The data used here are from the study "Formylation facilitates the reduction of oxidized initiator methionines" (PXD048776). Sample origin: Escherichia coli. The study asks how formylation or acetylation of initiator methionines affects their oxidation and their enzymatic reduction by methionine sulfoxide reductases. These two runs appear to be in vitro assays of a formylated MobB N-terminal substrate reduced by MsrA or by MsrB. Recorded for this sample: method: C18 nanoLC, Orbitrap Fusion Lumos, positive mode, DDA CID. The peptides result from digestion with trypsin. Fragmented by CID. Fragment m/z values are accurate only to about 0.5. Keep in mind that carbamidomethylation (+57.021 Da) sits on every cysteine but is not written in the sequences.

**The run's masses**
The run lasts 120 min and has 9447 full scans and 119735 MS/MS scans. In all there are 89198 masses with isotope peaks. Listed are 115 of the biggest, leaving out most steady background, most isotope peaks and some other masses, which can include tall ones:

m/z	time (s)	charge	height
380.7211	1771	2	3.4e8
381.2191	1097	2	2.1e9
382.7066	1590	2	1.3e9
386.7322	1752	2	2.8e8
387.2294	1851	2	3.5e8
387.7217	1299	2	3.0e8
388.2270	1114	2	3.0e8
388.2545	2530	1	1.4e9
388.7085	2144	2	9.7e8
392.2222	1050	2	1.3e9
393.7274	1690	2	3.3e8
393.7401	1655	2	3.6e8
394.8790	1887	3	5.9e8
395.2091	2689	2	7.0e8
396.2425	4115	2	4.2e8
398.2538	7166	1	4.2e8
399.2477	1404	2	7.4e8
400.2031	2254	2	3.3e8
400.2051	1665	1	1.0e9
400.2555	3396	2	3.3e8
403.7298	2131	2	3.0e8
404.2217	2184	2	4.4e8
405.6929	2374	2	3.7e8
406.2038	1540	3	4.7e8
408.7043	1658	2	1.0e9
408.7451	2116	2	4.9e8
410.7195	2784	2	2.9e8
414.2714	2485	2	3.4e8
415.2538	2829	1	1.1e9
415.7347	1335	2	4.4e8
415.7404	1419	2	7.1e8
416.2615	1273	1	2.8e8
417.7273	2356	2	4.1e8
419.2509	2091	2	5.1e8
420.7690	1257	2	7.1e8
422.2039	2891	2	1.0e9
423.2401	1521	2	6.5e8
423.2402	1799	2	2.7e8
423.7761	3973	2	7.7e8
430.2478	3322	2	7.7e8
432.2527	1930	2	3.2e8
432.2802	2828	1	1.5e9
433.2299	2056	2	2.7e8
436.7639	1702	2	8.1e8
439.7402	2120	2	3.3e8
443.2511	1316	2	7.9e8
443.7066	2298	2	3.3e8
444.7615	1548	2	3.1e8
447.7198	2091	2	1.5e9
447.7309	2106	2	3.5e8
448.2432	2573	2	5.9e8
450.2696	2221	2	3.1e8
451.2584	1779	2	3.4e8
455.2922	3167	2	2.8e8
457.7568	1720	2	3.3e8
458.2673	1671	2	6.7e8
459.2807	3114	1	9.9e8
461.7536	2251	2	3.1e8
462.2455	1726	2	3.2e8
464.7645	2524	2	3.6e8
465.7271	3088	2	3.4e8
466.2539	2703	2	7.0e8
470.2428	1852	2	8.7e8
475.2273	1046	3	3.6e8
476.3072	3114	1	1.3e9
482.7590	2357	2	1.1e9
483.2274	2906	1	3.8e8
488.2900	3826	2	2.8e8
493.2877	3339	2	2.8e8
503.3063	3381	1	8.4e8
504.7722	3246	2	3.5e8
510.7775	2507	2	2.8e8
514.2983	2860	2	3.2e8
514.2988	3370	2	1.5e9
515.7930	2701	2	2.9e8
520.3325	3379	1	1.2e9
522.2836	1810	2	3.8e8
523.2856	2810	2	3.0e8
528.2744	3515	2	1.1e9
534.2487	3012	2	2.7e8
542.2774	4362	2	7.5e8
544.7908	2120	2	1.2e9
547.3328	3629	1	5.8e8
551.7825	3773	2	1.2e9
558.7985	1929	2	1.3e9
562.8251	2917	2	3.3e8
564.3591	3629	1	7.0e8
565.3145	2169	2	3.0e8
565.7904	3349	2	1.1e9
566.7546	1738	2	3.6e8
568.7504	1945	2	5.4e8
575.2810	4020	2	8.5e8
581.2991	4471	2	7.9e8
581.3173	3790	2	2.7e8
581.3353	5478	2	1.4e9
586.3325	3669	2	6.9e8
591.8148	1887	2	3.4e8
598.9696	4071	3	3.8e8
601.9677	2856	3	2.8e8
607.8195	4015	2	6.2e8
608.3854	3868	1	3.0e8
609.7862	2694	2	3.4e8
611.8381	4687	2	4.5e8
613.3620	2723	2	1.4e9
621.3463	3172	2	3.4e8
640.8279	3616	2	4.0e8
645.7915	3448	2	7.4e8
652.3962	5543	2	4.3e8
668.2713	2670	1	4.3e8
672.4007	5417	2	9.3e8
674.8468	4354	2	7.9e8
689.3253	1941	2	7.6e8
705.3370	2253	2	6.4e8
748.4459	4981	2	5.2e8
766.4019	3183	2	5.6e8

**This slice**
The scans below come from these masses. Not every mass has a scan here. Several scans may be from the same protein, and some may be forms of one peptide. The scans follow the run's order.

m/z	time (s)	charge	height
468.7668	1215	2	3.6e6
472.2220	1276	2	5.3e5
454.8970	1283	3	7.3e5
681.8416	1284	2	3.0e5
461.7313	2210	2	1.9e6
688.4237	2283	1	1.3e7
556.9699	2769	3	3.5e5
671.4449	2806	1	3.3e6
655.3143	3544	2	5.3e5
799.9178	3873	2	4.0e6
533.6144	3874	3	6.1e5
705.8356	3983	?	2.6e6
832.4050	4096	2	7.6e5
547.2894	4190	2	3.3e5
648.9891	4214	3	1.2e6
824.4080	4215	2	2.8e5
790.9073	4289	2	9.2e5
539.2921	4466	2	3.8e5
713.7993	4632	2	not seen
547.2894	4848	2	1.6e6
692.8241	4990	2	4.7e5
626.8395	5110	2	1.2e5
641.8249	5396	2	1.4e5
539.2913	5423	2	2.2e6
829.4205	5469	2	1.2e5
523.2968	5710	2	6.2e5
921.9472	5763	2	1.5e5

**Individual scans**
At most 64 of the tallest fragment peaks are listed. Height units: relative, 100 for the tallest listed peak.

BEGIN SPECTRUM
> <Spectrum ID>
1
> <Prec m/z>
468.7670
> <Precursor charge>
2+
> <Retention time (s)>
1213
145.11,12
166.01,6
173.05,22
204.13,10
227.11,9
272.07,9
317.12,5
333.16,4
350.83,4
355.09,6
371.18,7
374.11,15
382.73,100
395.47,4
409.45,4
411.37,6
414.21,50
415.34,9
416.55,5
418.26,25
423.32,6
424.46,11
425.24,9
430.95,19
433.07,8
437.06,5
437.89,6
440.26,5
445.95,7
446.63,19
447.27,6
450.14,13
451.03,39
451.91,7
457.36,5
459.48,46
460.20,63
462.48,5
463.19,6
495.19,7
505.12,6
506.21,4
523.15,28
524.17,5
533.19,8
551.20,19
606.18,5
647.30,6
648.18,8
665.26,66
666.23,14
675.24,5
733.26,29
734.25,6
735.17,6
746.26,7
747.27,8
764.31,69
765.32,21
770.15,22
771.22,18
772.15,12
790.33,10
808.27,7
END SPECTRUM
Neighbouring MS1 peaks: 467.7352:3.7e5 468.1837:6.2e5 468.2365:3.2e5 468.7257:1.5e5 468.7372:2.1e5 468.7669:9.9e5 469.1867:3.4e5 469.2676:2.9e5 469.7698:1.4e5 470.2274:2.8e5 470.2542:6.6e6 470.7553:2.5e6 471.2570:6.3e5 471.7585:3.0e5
Ion assignments: 204.13 y2+ +GK, 317.12 y3+ +L, 414.21 y4+ +P, 551.20 y5+ +H, 665.26 y6+ +N, 333.16 y6++, 764.31 y7+ +V, 382.73 y7++, 418.26 y8++ +A, 173.05 b2+ +TA, 272.07 b3+ +V, 523.15 b5+ +NH, 733.26 b7+ +PL, 790.33 b8+ +G, 533.19 y5-H2O+, 647.30 y6-H2O+, 747.27 y7-NH3+, 505.12 b5-H2O+, 145.11 a2+, 495.19 a5+, 459.48 precursor-H2O++, 415.34 y4+ iso1, 524.17 b5+ iso1, 666.23 y6+ iso1, 734.25 b7+ iso1, 765.32 y7+ iso1
Candidates: {"TAVNHPLGK": "very strong, 99%"}
Source protein: 3-dehydroquinate synthase (aroB, Q8X824)

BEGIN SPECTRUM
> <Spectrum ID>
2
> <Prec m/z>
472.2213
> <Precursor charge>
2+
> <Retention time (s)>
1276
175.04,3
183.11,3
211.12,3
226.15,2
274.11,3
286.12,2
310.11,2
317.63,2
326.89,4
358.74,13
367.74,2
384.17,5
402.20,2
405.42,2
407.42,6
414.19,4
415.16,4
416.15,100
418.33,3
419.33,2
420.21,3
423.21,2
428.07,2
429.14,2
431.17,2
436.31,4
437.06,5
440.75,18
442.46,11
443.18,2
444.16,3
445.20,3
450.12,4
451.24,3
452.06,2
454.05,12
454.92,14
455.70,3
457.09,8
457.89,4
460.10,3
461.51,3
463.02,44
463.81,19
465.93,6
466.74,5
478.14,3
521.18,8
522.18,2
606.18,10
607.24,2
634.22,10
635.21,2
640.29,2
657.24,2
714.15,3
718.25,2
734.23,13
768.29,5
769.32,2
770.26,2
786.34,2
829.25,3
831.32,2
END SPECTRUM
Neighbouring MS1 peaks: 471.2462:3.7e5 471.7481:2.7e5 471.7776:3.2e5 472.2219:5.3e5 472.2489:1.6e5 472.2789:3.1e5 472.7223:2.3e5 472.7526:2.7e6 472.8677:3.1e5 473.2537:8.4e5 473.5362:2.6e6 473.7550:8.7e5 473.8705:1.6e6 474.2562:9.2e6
Ion assignments: 310.11 y2+ +YQ, 457.09 y3+ +F, 829.25 y7+, 416.15 b4+, 634.22 b6+ +AF, 606.18 a6+, 463.02 precursor-H2O++, 635.21 b6+ iso1
Candidates: {"NMIGAFYQ": "moderate, 80%"}
Source protein: 3-dehydroquinate synthase (aroB, Q8X824), if the peptide is right

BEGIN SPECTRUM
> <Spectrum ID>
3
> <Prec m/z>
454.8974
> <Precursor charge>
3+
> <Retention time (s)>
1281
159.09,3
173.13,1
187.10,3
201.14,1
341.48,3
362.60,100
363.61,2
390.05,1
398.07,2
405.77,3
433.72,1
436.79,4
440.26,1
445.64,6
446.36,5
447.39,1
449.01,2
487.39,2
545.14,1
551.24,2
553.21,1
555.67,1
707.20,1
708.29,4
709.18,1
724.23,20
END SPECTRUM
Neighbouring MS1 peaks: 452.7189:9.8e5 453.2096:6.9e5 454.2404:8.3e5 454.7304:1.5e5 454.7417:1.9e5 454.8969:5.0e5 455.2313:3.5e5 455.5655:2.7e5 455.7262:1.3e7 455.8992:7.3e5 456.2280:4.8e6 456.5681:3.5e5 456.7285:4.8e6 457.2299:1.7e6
Ion assignments: 405.77 b7++, 487.39 b8++ +Y, 449.01 precursor-H2O+++
Candidates: {"RPIQGEEYQSR": "strong, 90%"}
Source protein: Xanthine permease XanQ (xanQ, P67446)

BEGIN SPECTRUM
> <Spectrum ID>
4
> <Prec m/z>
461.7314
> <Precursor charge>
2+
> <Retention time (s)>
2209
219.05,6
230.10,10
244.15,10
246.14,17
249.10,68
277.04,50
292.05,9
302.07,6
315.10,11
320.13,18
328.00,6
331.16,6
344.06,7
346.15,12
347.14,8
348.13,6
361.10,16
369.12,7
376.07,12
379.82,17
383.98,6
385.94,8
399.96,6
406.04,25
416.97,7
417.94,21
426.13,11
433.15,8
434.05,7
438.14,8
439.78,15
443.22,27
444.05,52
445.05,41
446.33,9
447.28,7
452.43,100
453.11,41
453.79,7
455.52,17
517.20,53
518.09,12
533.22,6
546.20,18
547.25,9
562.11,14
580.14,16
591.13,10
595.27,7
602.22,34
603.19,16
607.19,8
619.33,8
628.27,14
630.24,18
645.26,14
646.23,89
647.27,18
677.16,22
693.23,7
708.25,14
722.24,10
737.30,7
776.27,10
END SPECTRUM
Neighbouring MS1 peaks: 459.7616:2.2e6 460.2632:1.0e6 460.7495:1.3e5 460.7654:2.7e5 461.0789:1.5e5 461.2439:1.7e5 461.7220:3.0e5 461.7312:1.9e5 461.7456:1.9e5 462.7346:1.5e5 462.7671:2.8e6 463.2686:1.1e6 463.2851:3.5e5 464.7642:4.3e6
Ion assignments: 246.14 y2+ +VK, 361.10 y3+ +D, 517.20 y5+ +GV, 646.23 y6+ +E, 277.04 b2+ +M[Dioxidation]L, 406.04 b3+ +E, 562.11 b5+ +GV, 677.16 b6+ +D, 776.27 b7+ +V, 344.06 y3-NH3+, 628.27 y6-H2O+, 249.10 a2+, 452.43 precursor-H2O++, 518.09 y5+ iso1, 647.27 y6+ iso1
Candidates: {"M[Dioxidation]LEGVDVK": "strong, 90%"}
Source protein: UDP-galactopyranose mutase (glf, P37747)

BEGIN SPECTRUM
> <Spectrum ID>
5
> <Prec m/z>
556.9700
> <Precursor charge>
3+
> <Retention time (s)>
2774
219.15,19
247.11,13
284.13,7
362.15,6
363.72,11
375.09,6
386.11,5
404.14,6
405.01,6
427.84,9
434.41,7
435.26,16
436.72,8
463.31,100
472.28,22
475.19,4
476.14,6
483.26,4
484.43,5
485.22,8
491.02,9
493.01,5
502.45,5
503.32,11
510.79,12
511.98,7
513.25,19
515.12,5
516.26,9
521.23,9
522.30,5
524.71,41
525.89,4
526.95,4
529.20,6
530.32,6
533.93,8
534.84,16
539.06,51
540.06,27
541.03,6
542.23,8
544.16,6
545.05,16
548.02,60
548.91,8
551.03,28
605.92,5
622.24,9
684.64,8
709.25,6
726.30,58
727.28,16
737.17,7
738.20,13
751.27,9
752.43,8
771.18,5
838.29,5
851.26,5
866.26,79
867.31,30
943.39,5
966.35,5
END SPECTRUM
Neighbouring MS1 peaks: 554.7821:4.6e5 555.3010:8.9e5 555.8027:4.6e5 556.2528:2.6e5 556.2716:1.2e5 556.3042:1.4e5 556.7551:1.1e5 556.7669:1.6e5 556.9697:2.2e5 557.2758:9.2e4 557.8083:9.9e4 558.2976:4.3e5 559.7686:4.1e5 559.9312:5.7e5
Ion assignments: no ion series assigned
Candidates: no reliable match

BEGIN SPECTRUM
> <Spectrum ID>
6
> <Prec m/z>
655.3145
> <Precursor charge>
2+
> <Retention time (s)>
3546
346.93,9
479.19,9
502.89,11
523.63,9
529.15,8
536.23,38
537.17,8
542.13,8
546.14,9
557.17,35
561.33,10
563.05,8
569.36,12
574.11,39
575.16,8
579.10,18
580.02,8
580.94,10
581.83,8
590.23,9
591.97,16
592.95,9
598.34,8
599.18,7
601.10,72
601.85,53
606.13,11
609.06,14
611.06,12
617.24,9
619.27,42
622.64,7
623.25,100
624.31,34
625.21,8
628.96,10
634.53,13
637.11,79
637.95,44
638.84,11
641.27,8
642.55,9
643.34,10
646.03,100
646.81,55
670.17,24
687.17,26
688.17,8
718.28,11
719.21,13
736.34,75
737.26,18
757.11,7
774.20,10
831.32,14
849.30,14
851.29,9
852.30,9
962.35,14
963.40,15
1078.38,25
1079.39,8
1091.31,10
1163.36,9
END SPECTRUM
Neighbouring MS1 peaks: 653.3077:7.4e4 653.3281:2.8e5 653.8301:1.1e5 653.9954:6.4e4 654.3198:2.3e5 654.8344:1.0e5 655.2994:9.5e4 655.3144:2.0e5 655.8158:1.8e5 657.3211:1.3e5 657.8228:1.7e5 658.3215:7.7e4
Ion assignments: 479.19 y4+, 536.23 y5+ +G, 623.25 y6+ +S, 736.34 y7+ +I, 849.30 y8+ +L, 963.40 y9+ +N, 1078.38 y10+ +D, 346.93 b3+ +CAD, 574.11 b5+ +NL, 687.17 b6+ +I, 774.20 b7+ +S, 1163.36 b11+, 718.28 y7-H2O+, 557.17 b5-NH3+, 670.17 b6-NH3+, 757.11 b7-NH3+, 546.14 a5+, 831.32 b8+ or y8-H2O+, 646.03 precursor-H2O++, 537.17 y5+ iso1, 575.16 b5+ iso1, 624.31 y6+ iso1, 688.17 b6+ iso1, 737.26 y7+ iso1, 1079.39 y10+ iso1
Candidates: {"CADNLISGNAFK": "very strong, 99%"}
Source protein: Peptidase B (pepB, P37095)

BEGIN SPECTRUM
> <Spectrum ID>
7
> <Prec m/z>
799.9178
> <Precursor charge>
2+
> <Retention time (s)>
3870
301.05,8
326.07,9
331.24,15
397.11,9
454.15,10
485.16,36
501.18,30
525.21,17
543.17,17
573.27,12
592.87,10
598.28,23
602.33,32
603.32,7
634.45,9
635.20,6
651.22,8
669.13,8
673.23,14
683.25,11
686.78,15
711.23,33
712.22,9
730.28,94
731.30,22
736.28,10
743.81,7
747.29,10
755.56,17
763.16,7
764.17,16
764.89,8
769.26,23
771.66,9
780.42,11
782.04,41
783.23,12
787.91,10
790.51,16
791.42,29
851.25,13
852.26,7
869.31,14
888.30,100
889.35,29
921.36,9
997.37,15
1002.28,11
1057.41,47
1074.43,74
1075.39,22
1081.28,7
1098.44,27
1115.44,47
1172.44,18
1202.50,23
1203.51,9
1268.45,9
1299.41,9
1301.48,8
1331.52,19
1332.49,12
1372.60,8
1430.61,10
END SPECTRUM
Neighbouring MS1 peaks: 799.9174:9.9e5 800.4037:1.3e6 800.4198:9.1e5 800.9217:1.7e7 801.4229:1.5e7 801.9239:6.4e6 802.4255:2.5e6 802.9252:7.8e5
Ion assignments: 501.18 y5+, 602.33 y6+ +T, 673.23 y7+ +A, 730.28 y8+ +G, 888.30 y10+ +SA, 1074.43 y11+ +W, 1202.50 y12+ +Q, 1331.52 y13+ +E, 1430.61 y14+ +V, 397.11 b4+, 525.21 b5+ +Q, 711.23 b6+ +W, 869.31 b8+ +SA, 997.37 b10+ +GA, 1098.44 b11+ +T, 1268.45 b13+ +GL, 1057.41 y11-NH3+, 851.25 b8-H2O+, 1081.28 b11-NH3+, 683.25 a6+, 603.32 y6+ iso1, 712.22 b6+ iso1, 731.30 y8+ iso1, 889.35 y10+ iso1, 1075.39 y11+ iso1, 1203.51 y12+ iso1, 1332.49 y13+ iso1
Candidates: {"APVEQWSAGATGLGVR": "very strong, 99%"}
Source protein: Peptidase B (pepB, P37095)

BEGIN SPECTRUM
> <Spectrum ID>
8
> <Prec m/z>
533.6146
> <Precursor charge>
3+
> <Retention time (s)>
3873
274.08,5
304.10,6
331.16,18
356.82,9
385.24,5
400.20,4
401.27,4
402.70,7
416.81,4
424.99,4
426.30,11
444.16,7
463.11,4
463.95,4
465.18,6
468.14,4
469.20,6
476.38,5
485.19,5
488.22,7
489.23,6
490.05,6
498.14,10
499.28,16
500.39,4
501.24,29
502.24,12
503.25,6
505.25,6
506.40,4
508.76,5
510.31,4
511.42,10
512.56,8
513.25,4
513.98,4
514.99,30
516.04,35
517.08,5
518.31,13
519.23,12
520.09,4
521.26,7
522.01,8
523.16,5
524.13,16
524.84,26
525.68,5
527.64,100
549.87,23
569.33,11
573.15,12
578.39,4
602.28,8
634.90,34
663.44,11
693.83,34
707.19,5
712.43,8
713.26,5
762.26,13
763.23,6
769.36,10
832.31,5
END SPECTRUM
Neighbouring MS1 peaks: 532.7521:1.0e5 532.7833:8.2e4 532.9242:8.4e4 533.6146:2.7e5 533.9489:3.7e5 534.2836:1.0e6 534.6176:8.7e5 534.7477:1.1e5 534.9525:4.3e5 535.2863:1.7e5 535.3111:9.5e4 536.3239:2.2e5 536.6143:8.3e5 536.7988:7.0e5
Ion assignments: 274.08 y2+ +VR, 331.16 y3+ +G, 444.16 y4+ +L, 501.24 y5+ +G, 602.28 y6+ +T, 499.28 b10++, 549.87 b11++ +T, 634.90 b13++ +GL, 663.44 b14++ +G, 569.33 b12-H2O++, 426.30 b8-H2O++ or y4-H2O+, 527.64 precursor-H2O+++, 502.24 y5+ iso1
Candidates: {"APVEQWSAGATGLGVR": "strong, 90%"}
Source protein: Peptidase B (pepB, P37095)

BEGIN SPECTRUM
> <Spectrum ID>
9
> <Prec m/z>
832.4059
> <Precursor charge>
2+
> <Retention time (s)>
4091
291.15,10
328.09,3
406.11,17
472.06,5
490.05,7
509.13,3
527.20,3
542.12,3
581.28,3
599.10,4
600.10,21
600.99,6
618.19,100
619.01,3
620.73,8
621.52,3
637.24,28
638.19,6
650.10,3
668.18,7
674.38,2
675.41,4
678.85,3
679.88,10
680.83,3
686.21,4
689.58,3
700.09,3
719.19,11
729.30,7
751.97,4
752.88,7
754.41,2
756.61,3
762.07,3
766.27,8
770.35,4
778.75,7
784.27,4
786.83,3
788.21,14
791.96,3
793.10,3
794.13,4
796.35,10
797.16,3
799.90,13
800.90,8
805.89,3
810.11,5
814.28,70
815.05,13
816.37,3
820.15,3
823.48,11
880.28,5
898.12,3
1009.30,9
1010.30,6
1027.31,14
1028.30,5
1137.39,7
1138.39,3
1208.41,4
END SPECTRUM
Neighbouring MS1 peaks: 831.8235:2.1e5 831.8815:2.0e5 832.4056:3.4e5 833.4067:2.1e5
Ion assignments: 637.24 y4+, 766.27 y5+ +E, 880.28 y6+ +N, 1009.30 y7+ +E, 1137.39 y8+ +Q, 1208.41 y9+ +A, 719.19 y12++ +ASA, 527.20 b6+, 784.27 b8+ +QE, 1027.31 b10+ +NE, 509.13 b6-H2O+, 823.48 precursor-H2O++, 1028.30 b10+ iso1, 1138.39 y8+ iso1
Candidates: {"LLASAAQENEPFW[Dioxidation]R": "strong, 85%"}
Source protein: Peptidase B (pepB, P37095)

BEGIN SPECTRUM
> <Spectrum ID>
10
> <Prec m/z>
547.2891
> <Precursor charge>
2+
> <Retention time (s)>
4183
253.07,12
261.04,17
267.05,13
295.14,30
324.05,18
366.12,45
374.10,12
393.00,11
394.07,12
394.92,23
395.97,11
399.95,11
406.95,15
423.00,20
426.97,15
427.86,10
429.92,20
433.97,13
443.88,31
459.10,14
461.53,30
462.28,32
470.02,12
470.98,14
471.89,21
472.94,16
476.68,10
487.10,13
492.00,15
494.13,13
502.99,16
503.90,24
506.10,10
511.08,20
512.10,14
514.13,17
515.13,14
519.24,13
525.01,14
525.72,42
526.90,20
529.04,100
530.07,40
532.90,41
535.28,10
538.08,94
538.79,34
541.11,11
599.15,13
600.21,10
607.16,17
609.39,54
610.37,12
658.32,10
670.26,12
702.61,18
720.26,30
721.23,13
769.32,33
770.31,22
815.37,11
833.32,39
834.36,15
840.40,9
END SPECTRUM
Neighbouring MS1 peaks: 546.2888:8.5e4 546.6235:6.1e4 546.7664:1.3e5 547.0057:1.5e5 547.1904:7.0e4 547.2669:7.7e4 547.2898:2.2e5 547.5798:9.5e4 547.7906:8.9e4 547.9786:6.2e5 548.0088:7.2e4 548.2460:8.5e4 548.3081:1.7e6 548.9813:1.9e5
Ion assignments: 607.16 y4+, 720.26 y5+ +I, 833.32 y6+ +I, 261.04 b2+ +LM[Oxidation], 374.10 b3+ +I, 538.08 precursor-H2O++, 721.23 y5+ iso1, 834.36 y6+ iso1
Candidates: {"LM[Oxidation]IIDW[Dioxidation]VR": "strong, 85%"}
Source protein: Peptidase B (pepB, P37095)

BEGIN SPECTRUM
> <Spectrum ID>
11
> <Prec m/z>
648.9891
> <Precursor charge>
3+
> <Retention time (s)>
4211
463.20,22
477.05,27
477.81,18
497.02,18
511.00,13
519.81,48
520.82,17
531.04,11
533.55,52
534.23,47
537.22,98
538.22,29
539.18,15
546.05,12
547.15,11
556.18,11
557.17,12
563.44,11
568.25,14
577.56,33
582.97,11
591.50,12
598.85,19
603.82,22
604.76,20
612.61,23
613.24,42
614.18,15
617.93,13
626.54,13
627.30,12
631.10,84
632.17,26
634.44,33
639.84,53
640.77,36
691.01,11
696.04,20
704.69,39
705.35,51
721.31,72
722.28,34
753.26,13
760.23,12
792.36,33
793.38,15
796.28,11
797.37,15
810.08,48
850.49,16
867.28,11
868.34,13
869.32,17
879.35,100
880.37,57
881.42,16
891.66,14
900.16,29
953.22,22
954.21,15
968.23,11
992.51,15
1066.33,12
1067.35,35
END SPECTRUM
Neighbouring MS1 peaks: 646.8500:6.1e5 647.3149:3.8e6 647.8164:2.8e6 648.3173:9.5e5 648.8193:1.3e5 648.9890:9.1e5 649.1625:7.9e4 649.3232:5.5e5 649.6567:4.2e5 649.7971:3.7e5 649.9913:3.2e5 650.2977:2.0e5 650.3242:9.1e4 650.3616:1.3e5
Ion assignments: 537.22 y4+, 721.31 y6+ +AL, 792.36 y7+ +A, 879.35 y8+ +S, 992.51 y9+ +I, 497.02 y9++, 810.08 y14++, 891.66 y15++ +Y, 953.22 b7+, 1066.33 b8+ +I, 533.55 b8++, 577.56 b9++ +S, 613.24 b10++ +A, 704.69 b12++ +AL, 850.49 b14++ +YQ, 900.16 b15++ +V, 538.22 y4+ iso1, 722.28 y6+ iso1, 793.38 y7+ iso1, 880.37 y8+ iso1, 954.21 b7+ iso1
Candidates: {"YYDM[Oxidation]HQVISAALYQVK": "very strong, 99%"}
Source protein: UDP-galactopyranose mutase (glf, P37747)

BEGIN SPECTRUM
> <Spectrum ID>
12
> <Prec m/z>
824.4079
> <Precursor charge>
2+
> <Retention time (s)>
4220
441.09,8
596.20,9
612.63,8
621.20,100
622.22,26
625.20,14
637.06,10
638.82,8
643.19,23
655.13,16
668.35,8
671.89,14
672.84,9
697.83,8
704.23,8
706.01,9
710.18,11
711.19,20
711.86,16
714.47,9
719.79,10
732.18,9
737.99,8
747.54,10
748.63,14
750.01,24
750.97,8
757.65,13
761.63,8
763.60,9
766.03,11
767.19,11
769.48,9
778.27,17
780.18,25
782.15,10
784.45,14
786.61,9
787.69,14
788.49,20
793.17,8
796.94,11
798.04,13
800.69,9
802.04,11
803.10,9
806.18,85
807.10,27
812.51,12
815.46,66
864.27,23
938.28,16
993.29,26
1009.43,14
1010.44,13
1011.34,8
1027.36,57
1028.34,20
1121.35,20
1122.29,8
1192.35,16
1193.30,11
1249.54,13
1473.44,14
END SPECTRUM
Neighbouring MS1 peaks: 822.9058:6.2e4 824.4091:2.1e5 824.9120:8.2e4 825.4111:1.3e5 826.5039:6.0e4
Compared with scan 9, this peptide measures about 16.00 Da lighter. Shared peaks include that scan's b10+. Shifted by that mass: scan 9's y4+ to 621.20, y6+ to 864.27, y7+ to 993.29, y8+ to 1121.35, y9+ to 1192.35.
Ion assignments: 621.20 y4+, 864.27 y6+ +NE, 993.29 y7+ +E, 1121.35 y8+ +Q, 1192.35 y9+ +A, 711.19 y12++ +ASA, 655.13 b7+, 1027.36 b10+ +ENE, 1473.44 b13+ +PFW[Oxidation], 732.18 y5-H2O+, 1009.43 b10-H2O+, 815.46 precursor-H2O++, 622.22 y4+ iso1, 1028.34 b10+ iso1, 1122.29 y8+ iso1, 1193.30 y9+ iso1
Candidates: {"LLASAAQENEPFW[Oxidation]R": "weak, 60%", "LLASAAQENEP[Oxidation]FWR": "very weak, 10%"}
Source protein: Peptidase B (pepB, P37095), if the peptide is right

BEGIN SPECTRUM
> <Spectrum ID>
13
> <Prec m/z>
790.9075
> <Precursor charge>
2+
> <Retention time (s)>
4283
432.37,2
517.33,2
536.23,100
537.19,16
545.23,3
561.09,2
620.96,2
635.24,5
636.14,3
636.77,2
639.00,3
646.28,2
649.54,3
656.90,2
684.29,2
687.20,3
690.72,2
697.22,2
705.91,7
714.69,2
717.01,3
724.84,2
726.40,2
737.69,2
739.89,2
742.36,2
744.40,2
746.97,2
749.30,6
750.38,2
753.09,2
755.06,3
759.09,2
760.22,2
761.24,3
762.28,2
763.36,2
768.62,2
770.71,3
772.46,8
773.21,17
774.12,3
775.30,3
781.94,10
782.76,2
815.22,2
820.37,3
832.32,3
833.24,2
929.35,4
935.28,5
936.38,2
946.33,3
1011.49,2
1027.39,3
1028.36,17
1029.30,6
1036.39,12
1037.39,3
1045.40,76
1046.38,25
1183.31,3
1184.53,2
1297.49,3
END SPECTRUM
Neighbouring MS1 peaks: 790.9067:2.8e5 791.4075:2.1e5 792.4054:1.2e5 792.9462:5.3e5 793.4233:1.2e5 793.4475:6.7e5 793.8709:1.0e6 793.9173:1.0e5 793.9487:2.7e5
Ion assignments: 536.23 y4+, 635.24 y5+ +V, 749.30 y6+ +N, 820.37 y7+ +A, 935.28 y8+ +D, 1036.39 y9+ +T, 1297.49 y11+ +NF, 705.91 y12++ +I, 545.23 b5+, 646.28 b6+ +T, 761.24 b7+ +D, 832.32 b8+ +A, 946.33 b9+ +N, 1045.40 b10+ +V, 929.35 b9-NH3+, 1027.39 b10-H2O+, 1028.36 b10-NH3+, 781.94 precursor-H2O++, 537.19 y4+ iso1, 750.38 y6+ iso1, 833.24 b8+ iso1, 936.38 y8+ iso1, 1029.30 b10-NH3+ iso1, 1037.39 y9+ iso1, 1046.38 b10+ iso1
Candidates: {"AVINFTDANVPYTR": "very strong, 99%"}
Source protein: UDP-galactopyranose mutase (glf, P37747)

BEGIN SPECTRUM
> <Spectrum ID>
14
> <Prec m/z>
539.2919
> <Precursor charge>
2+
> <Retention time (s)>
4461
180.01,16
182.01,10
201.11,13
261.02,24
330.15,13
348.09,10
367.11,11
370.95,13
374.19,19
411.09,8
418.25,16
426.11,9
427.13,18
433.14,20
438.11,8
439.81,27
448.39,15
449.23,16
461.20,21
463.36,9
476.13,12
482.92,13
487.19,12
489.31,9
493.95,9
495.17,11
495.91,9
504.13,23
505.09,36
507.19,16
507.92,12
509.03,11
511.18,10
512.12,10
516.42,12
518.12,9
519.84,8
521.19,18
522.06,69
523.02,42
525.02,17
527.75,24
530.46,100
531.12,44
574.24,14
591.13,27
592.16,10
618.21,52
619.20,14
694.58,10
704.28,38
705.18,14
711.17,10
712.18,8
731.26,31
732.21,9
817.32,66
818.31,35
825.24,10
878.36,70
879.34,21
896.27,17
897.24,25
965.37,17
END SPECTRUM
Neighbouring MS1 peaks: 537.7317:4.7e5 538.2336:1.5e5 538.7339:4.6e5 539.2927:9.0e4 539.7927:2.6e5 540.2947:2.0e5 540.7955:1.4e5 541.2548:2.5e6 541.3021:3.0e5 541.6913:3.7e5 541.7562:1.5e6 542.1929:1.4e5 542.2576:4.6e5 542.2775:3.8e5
Relative to scan 10, the neutral mass is about 15.99 Da lighter. The peaks in common include scan 10's b2+ and b3+. Shifted by that mass: scan 10's y4+ to 591.13, y5+ to 704.28, y6+ to 817.32.
Ion assignments: 476.13 y3+ +W[Oxidation]VR, 591.13 y4+ +D, 704.28 y5+ +I, 817.32 y6+ +I, 482.92 y7++ +M[Oxidation], 261.02 b2+ +LM[Oxidation], 374.19 b3+ +I, 487.19 b4+ +I, 530.46 precursor-H2O++, 531.12 precursor-NH3++, 592.16 y4+ iso1, 705.18 y5+ iso1, 818.31 y6+ iso1
Candidates: {"LM[Oxidation]IIDW[Oxidation]VR": "moderate, 65%"}
Source protein: Peptidase B (pepB, P37095), if the peptide is right

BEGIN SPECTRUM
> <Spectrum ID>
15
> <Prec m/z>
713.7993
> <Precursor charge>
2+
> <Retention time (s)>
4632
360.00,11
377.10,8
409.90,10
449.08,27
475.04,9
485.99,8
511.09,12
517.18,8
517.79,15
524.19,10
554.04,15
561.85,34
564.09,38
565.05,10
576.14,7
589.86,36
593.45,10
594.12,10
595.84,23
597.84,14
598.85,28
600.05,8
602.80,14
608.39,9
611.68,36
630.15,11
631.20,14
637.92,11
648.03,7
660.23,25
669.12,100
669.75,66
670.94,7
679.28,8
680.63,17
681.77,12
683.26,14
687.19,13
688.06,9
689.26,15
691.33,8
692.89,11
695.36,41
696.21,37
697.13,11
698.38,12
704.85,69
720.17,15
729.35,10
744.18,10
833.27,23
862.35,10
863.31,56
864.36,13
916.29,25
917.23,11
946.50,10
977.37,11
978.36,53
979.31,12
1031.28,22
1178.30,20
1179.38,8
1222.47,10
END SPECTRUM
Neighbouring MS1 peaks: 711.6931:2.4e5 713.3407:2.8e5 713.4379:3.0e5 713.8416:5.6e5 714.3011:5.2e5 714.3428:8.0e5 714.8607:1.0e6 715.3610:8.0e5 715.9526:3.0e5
Ion assignments: 377.10 y3+ +SDR, 524.19 y4+ +F, 687.19 y5+ +Y, 916.29 y7+ +NN[Deamidated], 1031.28 y8+ +D, 1178.30 y9+ +F, 589.86 y9++, 511.09 b4+, 360.00 y3-NH3+, 704.85 precursor-H2O++, 917.23 y7+ iso1, 1179.38 y9+ iso1
Candidates: {"FTFDNN[Deamidated]YFSDR": "moderate, 65%", "FTFDN[Deamidated]NYFSDR": "very weak, 35%"}
Source protein: UDP-galactopyranose mutase (glf, P37747)

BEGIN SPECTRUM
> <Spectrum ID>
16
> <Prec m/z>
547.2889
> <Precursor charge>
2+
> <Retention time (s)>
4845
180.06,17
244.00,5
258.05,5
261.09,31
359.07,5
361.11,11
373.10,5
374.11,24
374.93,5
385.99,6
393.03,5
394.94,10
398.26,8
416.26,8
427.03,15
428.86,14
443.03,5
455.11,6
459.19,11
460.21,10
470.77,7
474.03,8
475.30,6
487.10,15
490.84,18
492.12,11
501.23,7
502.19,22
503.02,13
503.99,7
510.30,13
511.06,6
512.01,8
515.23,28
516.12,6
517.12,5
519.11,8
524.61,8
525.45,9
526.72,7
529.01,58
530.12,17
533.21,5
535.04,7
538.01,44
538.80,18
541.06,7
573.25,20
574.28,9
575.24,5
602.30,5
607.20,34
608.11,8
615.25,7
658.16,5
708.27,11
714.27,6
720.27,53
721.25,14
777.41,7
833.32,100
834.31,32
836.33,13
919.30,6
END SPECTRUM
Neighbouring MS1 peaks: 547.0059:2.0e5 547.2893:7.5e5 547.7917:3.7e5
The same precursor as scan 10, but 11 min later. Recurring here: that scan's b2+, b3+, y4+, y5+ and y6+.
Ion assignments: 492.12 y3+ +W[Dioxidation]VR, 607.20 y4+ +D, 720.27 y5+ +I, 833.32 y6+ +I, 490.84 y7++ +M[Oxidation], 261.09 b2+ +LM[Oxidation], 374.11 b3+ +I, 487.10 b4+ +I, 602.30 b5+ +D, 919.30 b7+ +W[Dioxidation]V, 459.19 a4+, 538.01 precursor-H2O++, 374.93 b3+ iso1, 608.11 y4+ iso1, 721.25 y5+ iso1, 834.31 y6+ iso1
Candidates: {"LM[Oxidation]IIDW[Dioxidation]VR": "strong, 85%"}
Source protein: Peptidase B (pepB, P37095)

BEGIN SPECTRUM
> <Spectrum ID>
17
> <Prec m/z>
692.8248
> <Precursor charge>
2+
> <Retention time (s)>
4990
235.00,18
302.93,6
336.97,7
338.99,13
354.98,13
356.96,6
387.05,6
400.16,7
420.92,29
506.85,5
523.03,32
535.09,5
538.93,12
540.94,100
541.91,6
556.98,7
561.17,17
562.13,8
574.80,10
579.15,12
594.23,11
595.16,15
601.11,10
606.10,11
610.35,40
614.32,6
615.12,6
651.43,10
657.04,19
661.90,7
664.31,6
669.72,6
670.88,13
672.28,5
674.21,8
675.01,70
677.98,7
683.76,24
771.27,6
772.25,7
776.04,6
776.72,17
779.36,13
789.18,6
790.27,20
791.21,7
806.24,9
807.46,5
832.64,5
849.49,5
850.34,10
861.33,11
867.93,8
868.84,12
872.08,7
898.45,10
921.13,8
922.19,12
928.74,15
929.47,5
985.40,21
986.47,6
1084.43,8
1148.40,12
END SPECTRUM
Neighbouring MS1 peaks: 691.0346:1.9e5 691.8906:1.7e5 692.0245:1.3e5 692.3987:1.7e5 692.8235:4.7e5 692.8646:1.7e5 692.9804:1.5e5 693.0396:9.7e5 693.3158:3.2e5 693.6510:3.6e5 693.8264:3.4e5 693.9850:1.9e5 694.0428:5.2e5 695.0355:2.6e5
Ion assignments: 579.15 y6+, 779.36 y8+ +TV, 850.34 y9+ +A, 535.09 b6+, 606.10 b7+ +A, 806.24 b9+ +TV, 1148.40 b13+, 561.17 y6-H2O+, 789.18 b9-NH3+, 683.76 precursor-H2O++, 562.13 y6-H2O+ iso1
Candidates: {"SDM[Oxidation]GGAATVTGALAF": "moderate, 75%"}
Source protein: Peptidase B (pepB, P37095), if the peptide is right

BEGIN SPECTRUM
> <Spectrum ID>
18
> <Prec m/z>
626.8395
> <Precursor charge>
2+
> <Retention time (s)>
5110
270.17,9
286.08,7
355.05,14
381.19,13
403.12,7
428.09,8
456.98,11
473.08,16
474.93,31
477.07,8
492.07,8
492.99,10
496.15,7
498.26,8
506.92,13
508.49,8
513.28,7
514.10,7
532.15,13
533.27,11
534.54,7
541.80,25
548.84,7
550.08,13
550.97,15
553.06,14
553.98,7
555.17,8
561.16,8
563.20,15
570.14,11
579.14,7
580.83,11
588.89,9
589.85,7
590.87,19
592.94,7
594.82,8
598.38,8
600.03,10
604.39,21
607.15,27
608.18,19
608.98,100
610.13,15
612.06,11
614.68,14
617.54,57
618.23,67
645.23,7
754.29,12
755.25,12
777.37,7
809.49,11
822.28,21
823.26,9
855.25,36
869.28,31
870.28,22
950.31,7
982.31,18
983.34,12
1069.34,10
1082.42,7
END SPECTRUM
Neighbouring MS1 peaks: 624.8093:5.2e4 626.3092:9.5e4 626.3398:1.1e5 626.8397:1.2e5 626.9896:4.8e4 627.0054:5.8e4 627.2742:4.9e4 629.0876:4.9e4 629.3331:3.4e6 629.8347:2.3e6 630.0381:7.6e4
Ion assignments: 492.99 y5+, 550.08 y6+ +G, 607.15 y7+ +G, 754.29 y8+ +F, 869.28 y9+ +D, 982.31 y10+ +I, 270.17 b3+ +VGI, 498.26 b5+ +ID, 645.23 b6+ +F, 474.93 y5-H2O+, 355.05 a4+, 617.54 precursor-H2O++, 618.23 precursor-NH3++, 983.34 y10+ iso1
Candidates: {"VGIIDFGGGFAAK at M+1": "very strong, 99%"}
Source protein: Xanthine permease XanQ (xanQ, P67446)

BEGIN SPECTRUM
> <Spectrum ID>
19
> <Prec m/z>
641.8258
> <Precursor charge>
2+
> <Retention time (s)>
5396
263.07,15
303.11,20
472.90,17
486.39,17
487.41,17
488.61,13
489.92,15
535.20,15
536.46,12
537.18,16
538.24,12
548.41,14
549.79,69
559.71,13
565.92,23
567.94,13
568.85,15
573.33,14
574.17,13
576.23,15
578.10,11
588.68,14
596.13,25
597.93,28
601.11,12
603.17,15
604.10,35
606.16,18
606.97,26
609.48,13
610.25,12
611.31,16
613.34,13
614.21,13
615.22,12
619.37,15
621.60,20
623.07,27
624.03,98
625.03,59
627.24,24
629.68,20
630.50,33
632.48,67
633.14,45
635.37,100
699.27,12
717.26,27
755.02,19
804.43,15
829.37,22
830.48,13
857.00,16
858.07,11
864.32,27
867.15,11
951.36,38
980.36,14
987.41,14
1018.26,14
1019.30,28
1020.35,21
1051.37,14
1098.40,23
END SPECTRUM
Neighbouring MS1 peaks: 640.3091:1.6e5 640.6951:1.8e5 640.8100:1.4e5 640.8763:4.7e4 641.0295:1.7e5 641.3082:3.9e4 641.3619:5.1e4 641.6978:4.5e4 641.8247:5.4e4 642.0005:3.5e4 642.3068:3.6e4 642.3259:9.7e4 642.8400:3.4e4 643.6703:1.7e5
Ion assignments: 303.11 y3+ +AGR, 717.26 y7+, 864.32 y8+ +F, 951.36 y9+ +S, 1098.40 y10+ +F, 549.79 y10++, 980.36 b9+, 1051.37 b10+ +A, 699.27 y7-H2O+, 632.48 precursor-H2O++
Candidates: {"ALFSFDDALAGR": "very strong, 99%"}
Source protein: Peptidase B (pepB, P37095)

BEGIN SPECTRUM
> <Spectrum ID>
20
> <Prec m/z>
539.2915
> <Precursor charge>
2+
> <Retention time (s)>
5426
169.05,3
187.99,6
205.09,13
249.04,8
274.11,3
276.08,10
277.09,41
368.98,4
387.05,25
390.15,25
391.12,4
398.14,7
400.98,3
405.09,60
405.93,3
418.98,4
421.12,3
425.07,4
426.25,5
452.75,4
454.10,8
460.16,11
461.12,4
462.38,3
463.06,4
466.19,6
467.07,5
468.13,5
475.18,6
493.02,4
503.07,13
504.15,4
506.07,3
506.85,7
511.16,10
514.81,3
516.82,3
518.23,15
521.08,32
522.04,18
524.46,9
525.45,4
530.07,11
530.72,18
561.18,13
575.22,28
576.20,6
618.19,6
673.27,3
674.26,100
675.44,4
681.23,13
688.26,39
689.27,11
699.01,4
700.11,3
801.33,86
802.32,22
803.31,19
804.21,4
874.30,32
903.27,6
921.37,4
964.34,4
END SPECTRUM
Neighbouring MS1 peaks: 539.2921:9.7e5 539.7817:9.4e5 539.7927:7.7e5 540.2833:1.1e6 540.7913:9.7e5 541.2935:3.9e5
Ion assignments: 274.11 y2+ +VR, 460.16 y3+ +W, 575.22 y4+ +D, 688.26 y5+ +I, 801.33 y6+ +I, 964.34 y7+ +M[Dioxidation], 277.09 b2+ +LM[Dioxidation], 390.15 b3+ +I, 503.07 b4+ +I, 618.19 b5+ +D, 903.27 b7+ +WV, 249.04 a2+, 475.18 a4+, 530.07 precursor-H2O++, 391.12 b3+ iso1, 461.12 y3+ iso1, 504.15 b4+ iso1, 576.20 y4+ iso1, 689.27 y5+ iso1, 802.32 y6+ iso1
Candidates: {"LM[Dioxidation]IIDWVR": "strong, 85%"}
Source protein: Peptidase B (pepB, P37095)

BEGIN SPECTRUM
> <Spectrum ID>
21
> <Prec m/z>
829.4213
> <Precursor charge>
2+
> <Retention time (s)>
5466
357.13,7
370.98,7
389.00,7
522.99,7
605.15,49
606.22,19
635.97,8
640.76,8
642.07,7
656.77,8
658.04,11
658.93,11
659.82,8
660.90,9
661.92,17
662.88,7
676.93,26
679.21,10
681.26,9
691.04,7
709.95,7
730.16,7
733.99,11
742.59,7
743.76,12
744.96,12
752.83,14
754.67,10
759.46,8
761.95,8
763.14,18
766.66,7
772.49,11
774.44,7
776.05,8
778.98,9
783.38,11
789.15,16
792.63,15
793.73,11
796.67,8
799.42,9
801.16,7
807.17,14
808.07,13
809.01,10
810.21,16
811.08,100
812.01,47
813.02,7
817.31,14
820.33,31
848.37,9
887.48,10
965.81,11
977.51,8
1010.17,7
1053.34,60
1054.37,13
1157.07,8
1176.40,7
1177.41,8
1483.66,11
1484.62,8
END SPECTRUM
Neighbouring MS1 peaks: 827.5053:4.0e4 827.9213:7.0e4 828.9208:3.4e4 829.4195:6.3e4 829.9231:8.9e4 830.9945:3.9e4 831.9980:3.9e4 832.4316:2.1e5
Ion assignments: 605.15 y4+, 733.99 y5+ +E, 848.37 y6+ +N, 1176.40 y9+ +AQE, 681.26 b7+, 810.21 b8+ +E, 1053.34 b10+ +NE, 1483.66 b13+ +PFW, 820.33 precursor-H2O++, 606.22 y4+ iso1, 1054.37 b10+ iso1, 1484.62 b13+ iso1
Candidates: {"[Delta:H(2)C(2)]-LLASAAQENEPFWR": "strong, 85%"}
Source protein: Peptidase B (pepB, P37095)

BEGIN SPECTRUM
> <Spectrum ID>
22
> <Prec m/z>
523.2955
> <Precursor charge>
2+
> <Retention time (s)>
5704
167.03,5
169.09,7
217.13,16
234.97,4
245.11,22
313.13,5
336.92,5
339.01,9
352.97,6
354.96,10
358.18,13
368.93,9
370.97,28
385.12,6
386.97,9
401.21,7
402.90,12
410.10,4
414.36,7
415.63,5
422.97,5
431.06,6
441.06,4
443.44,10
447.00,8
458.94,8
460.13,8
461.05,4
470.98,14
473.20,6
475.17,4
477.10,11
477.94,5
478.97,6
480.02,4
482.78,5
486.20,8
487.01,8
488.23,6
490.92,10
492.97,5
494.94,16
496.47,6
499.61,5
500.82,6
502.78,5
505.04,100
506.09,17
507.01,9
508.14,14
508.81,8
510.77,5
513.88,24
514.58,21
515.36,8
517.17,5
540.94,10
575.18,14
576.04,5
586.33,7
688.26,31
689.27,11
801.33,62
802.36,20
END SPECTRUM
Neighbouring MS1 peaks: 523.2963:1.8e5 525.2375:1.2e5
Relative to scan 20, this peptide measures about 31.99 Da lighter. Shared peaks include scan 20's y3+, y4+, y5+ and y6+. Moved by the same mass: that scan's b2+ to 245.11, b3+ to 358.18, b5+ to 586.33.
Ion assignments: 460.13 y3+ +WVR, 575.18 y4+ +D, 688.26 y5+ +I, 801.33 y6+ +I, 245.11 b2+ +LM, 358.18 b3+ +I, 586.33 b5+ +ID, 217.13 a2+, 576.04 y4+ iso1, 689.27 y5+ iso1, 802.36 y6+ iso1
Candidates: {"LMIIDWVR": "strong, 90%"}
Source protein: Peptidase B (pepB, P37095)

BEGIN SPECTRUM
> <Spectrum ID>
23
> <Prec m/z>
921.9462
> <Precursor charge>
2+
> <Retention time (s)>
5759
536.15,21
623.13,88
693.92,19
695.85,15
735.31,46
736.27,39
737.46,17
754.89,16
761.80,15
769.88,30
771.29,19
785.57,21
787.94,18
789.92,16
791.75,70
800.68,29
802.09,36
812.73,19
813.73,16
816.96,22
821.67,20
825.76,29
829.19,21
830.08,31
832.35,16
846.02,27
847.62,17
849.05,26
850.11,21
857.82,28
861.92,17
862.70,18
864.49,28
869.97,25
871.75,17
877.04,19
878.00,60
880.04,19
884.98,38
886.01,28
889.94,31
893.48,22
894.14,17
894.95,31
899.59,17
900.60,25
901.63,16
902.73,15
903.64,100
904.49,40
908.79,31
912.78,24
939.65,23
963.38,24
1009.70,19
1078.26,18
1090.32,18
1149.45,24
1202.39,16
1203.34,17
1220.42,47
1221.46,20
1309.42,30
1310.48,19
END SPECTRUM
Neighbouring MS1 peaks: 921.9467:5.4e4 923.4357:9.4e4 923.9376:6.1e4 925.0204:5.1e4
Relative to scan 6, the neutral mass is about 533.26 Da heavier. Shared peaks include that scan's y5+, y6+, y7+, y9+ and y10+. Moved by the same mass: that scan's b6+ to 1220.42 (b10+ here).
Ion assignments: 536.15 y5+, 623.13 y6+ +S, 736.27 y7+ +I, 963.38 y9+ +NL, 1078.26 y10+ +D, 1149.45 y11+ +A, 1309.42 y12+ +C, 735.31 y13++ +C, 791.75 y14++ +L, 1220.42 b10+, 1090.32 b9-NH3+, 1202.39 b10-H2O+, 912.78 precursor-H2O++, 737.46 y7+ iso1, 1221.46 b10+ iso1, 1310.48 y12+ iso1
Candidates: {"LFLCCADNLISGNAFK": "very strong, 99%"}
Source protein: Peptidase B (pepB, P37095)

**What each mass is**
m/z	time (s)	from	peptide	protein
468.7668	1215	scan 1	TAVNHPLGK	aroB
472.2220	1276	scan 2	NMIGAFYQ (uncertain)	aroB, if the peptide is right
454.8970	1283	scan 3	RPIQGEEYQSR	xanQ
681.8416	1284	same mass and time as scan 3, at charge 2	RPIQGEEYQSR	xanQ
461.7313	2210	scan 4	M[Dioxidation]LEGVDVK	glf
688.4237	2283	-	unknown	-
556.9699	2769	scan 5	unknown	-
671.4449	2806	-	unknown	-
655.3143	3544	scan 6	CADNLISGNAFK	pepB
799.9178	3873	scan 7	APVEQWSAGATGLGVR	pepB
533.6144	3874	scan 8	APVEQWSAGATGLGVR	pepB
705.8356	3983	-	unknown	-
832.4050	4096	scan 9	LLASAAQENEPFW[Dioxidation]R	pepB
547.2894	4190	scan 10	LM[Oxidation]IIDW[Dioxidation]VR	pepB
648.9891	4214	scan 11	YYDM[Oxidation]HQVISAALYQVK	glf
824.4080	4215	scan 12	LLASAAQENEPFW[Oxidation]R (uncertain)	pepB, if the peptide is right
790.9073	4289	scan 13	AVINFTDANVPYTR	glf
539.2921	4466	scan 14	LM[Oxidation]IIDW[Oxidation]VR (uncertain)	pepB, if the peptide is right
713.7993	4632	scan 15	FTFDNN[Deamidated]YFSDR (site uncertain)	glf
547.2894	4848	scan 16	LM[Oxidation]IIDW[Dioxidation]VR	pepB
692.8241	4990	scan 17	SDM[Oxidation]GGAATVTGALAF (uncertain)	pepB, if the peptide is right
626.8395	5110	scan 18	VGIIDFGGGFAAK at M+1	xanQ
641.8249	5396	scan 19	ALFSFDDALAGR	pepB
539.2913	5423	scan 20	LM[Dioxidation]IIDWVR	pepB
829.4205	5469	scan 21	[Delta:H(2)C(2)]-LLASAAQENEPFWR	pepB
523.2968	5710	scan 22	LMIIDWVR	pepB
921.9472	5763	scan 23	LFLCCADNLISGNAFK	pepB

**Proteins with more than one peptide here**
- Scans 3 and 18: 2 peptides of Xanthine permease XanQ (xanQ, P67446). These scans cover residues 165-177 and 286-296 of its 466 residues.
- Scans 4, 11, 13 and 15: 4 peptides of UDP-galactopyranose mutase (glf, P37747). These scans cover residues 175-185, 201-208, 265-278 and 346-361 of its 367 residues.
- Scans 6, 7, 8, 9, 10, 16, 19, 20, 21, 22 and 23: 6 peptides of Peptidase B (pepB, P37095). These scans cover residues 104-111, 243-258, 319-344 and 404-419 of its 427 residues. Scans 12, 14 and 17 may belong here too.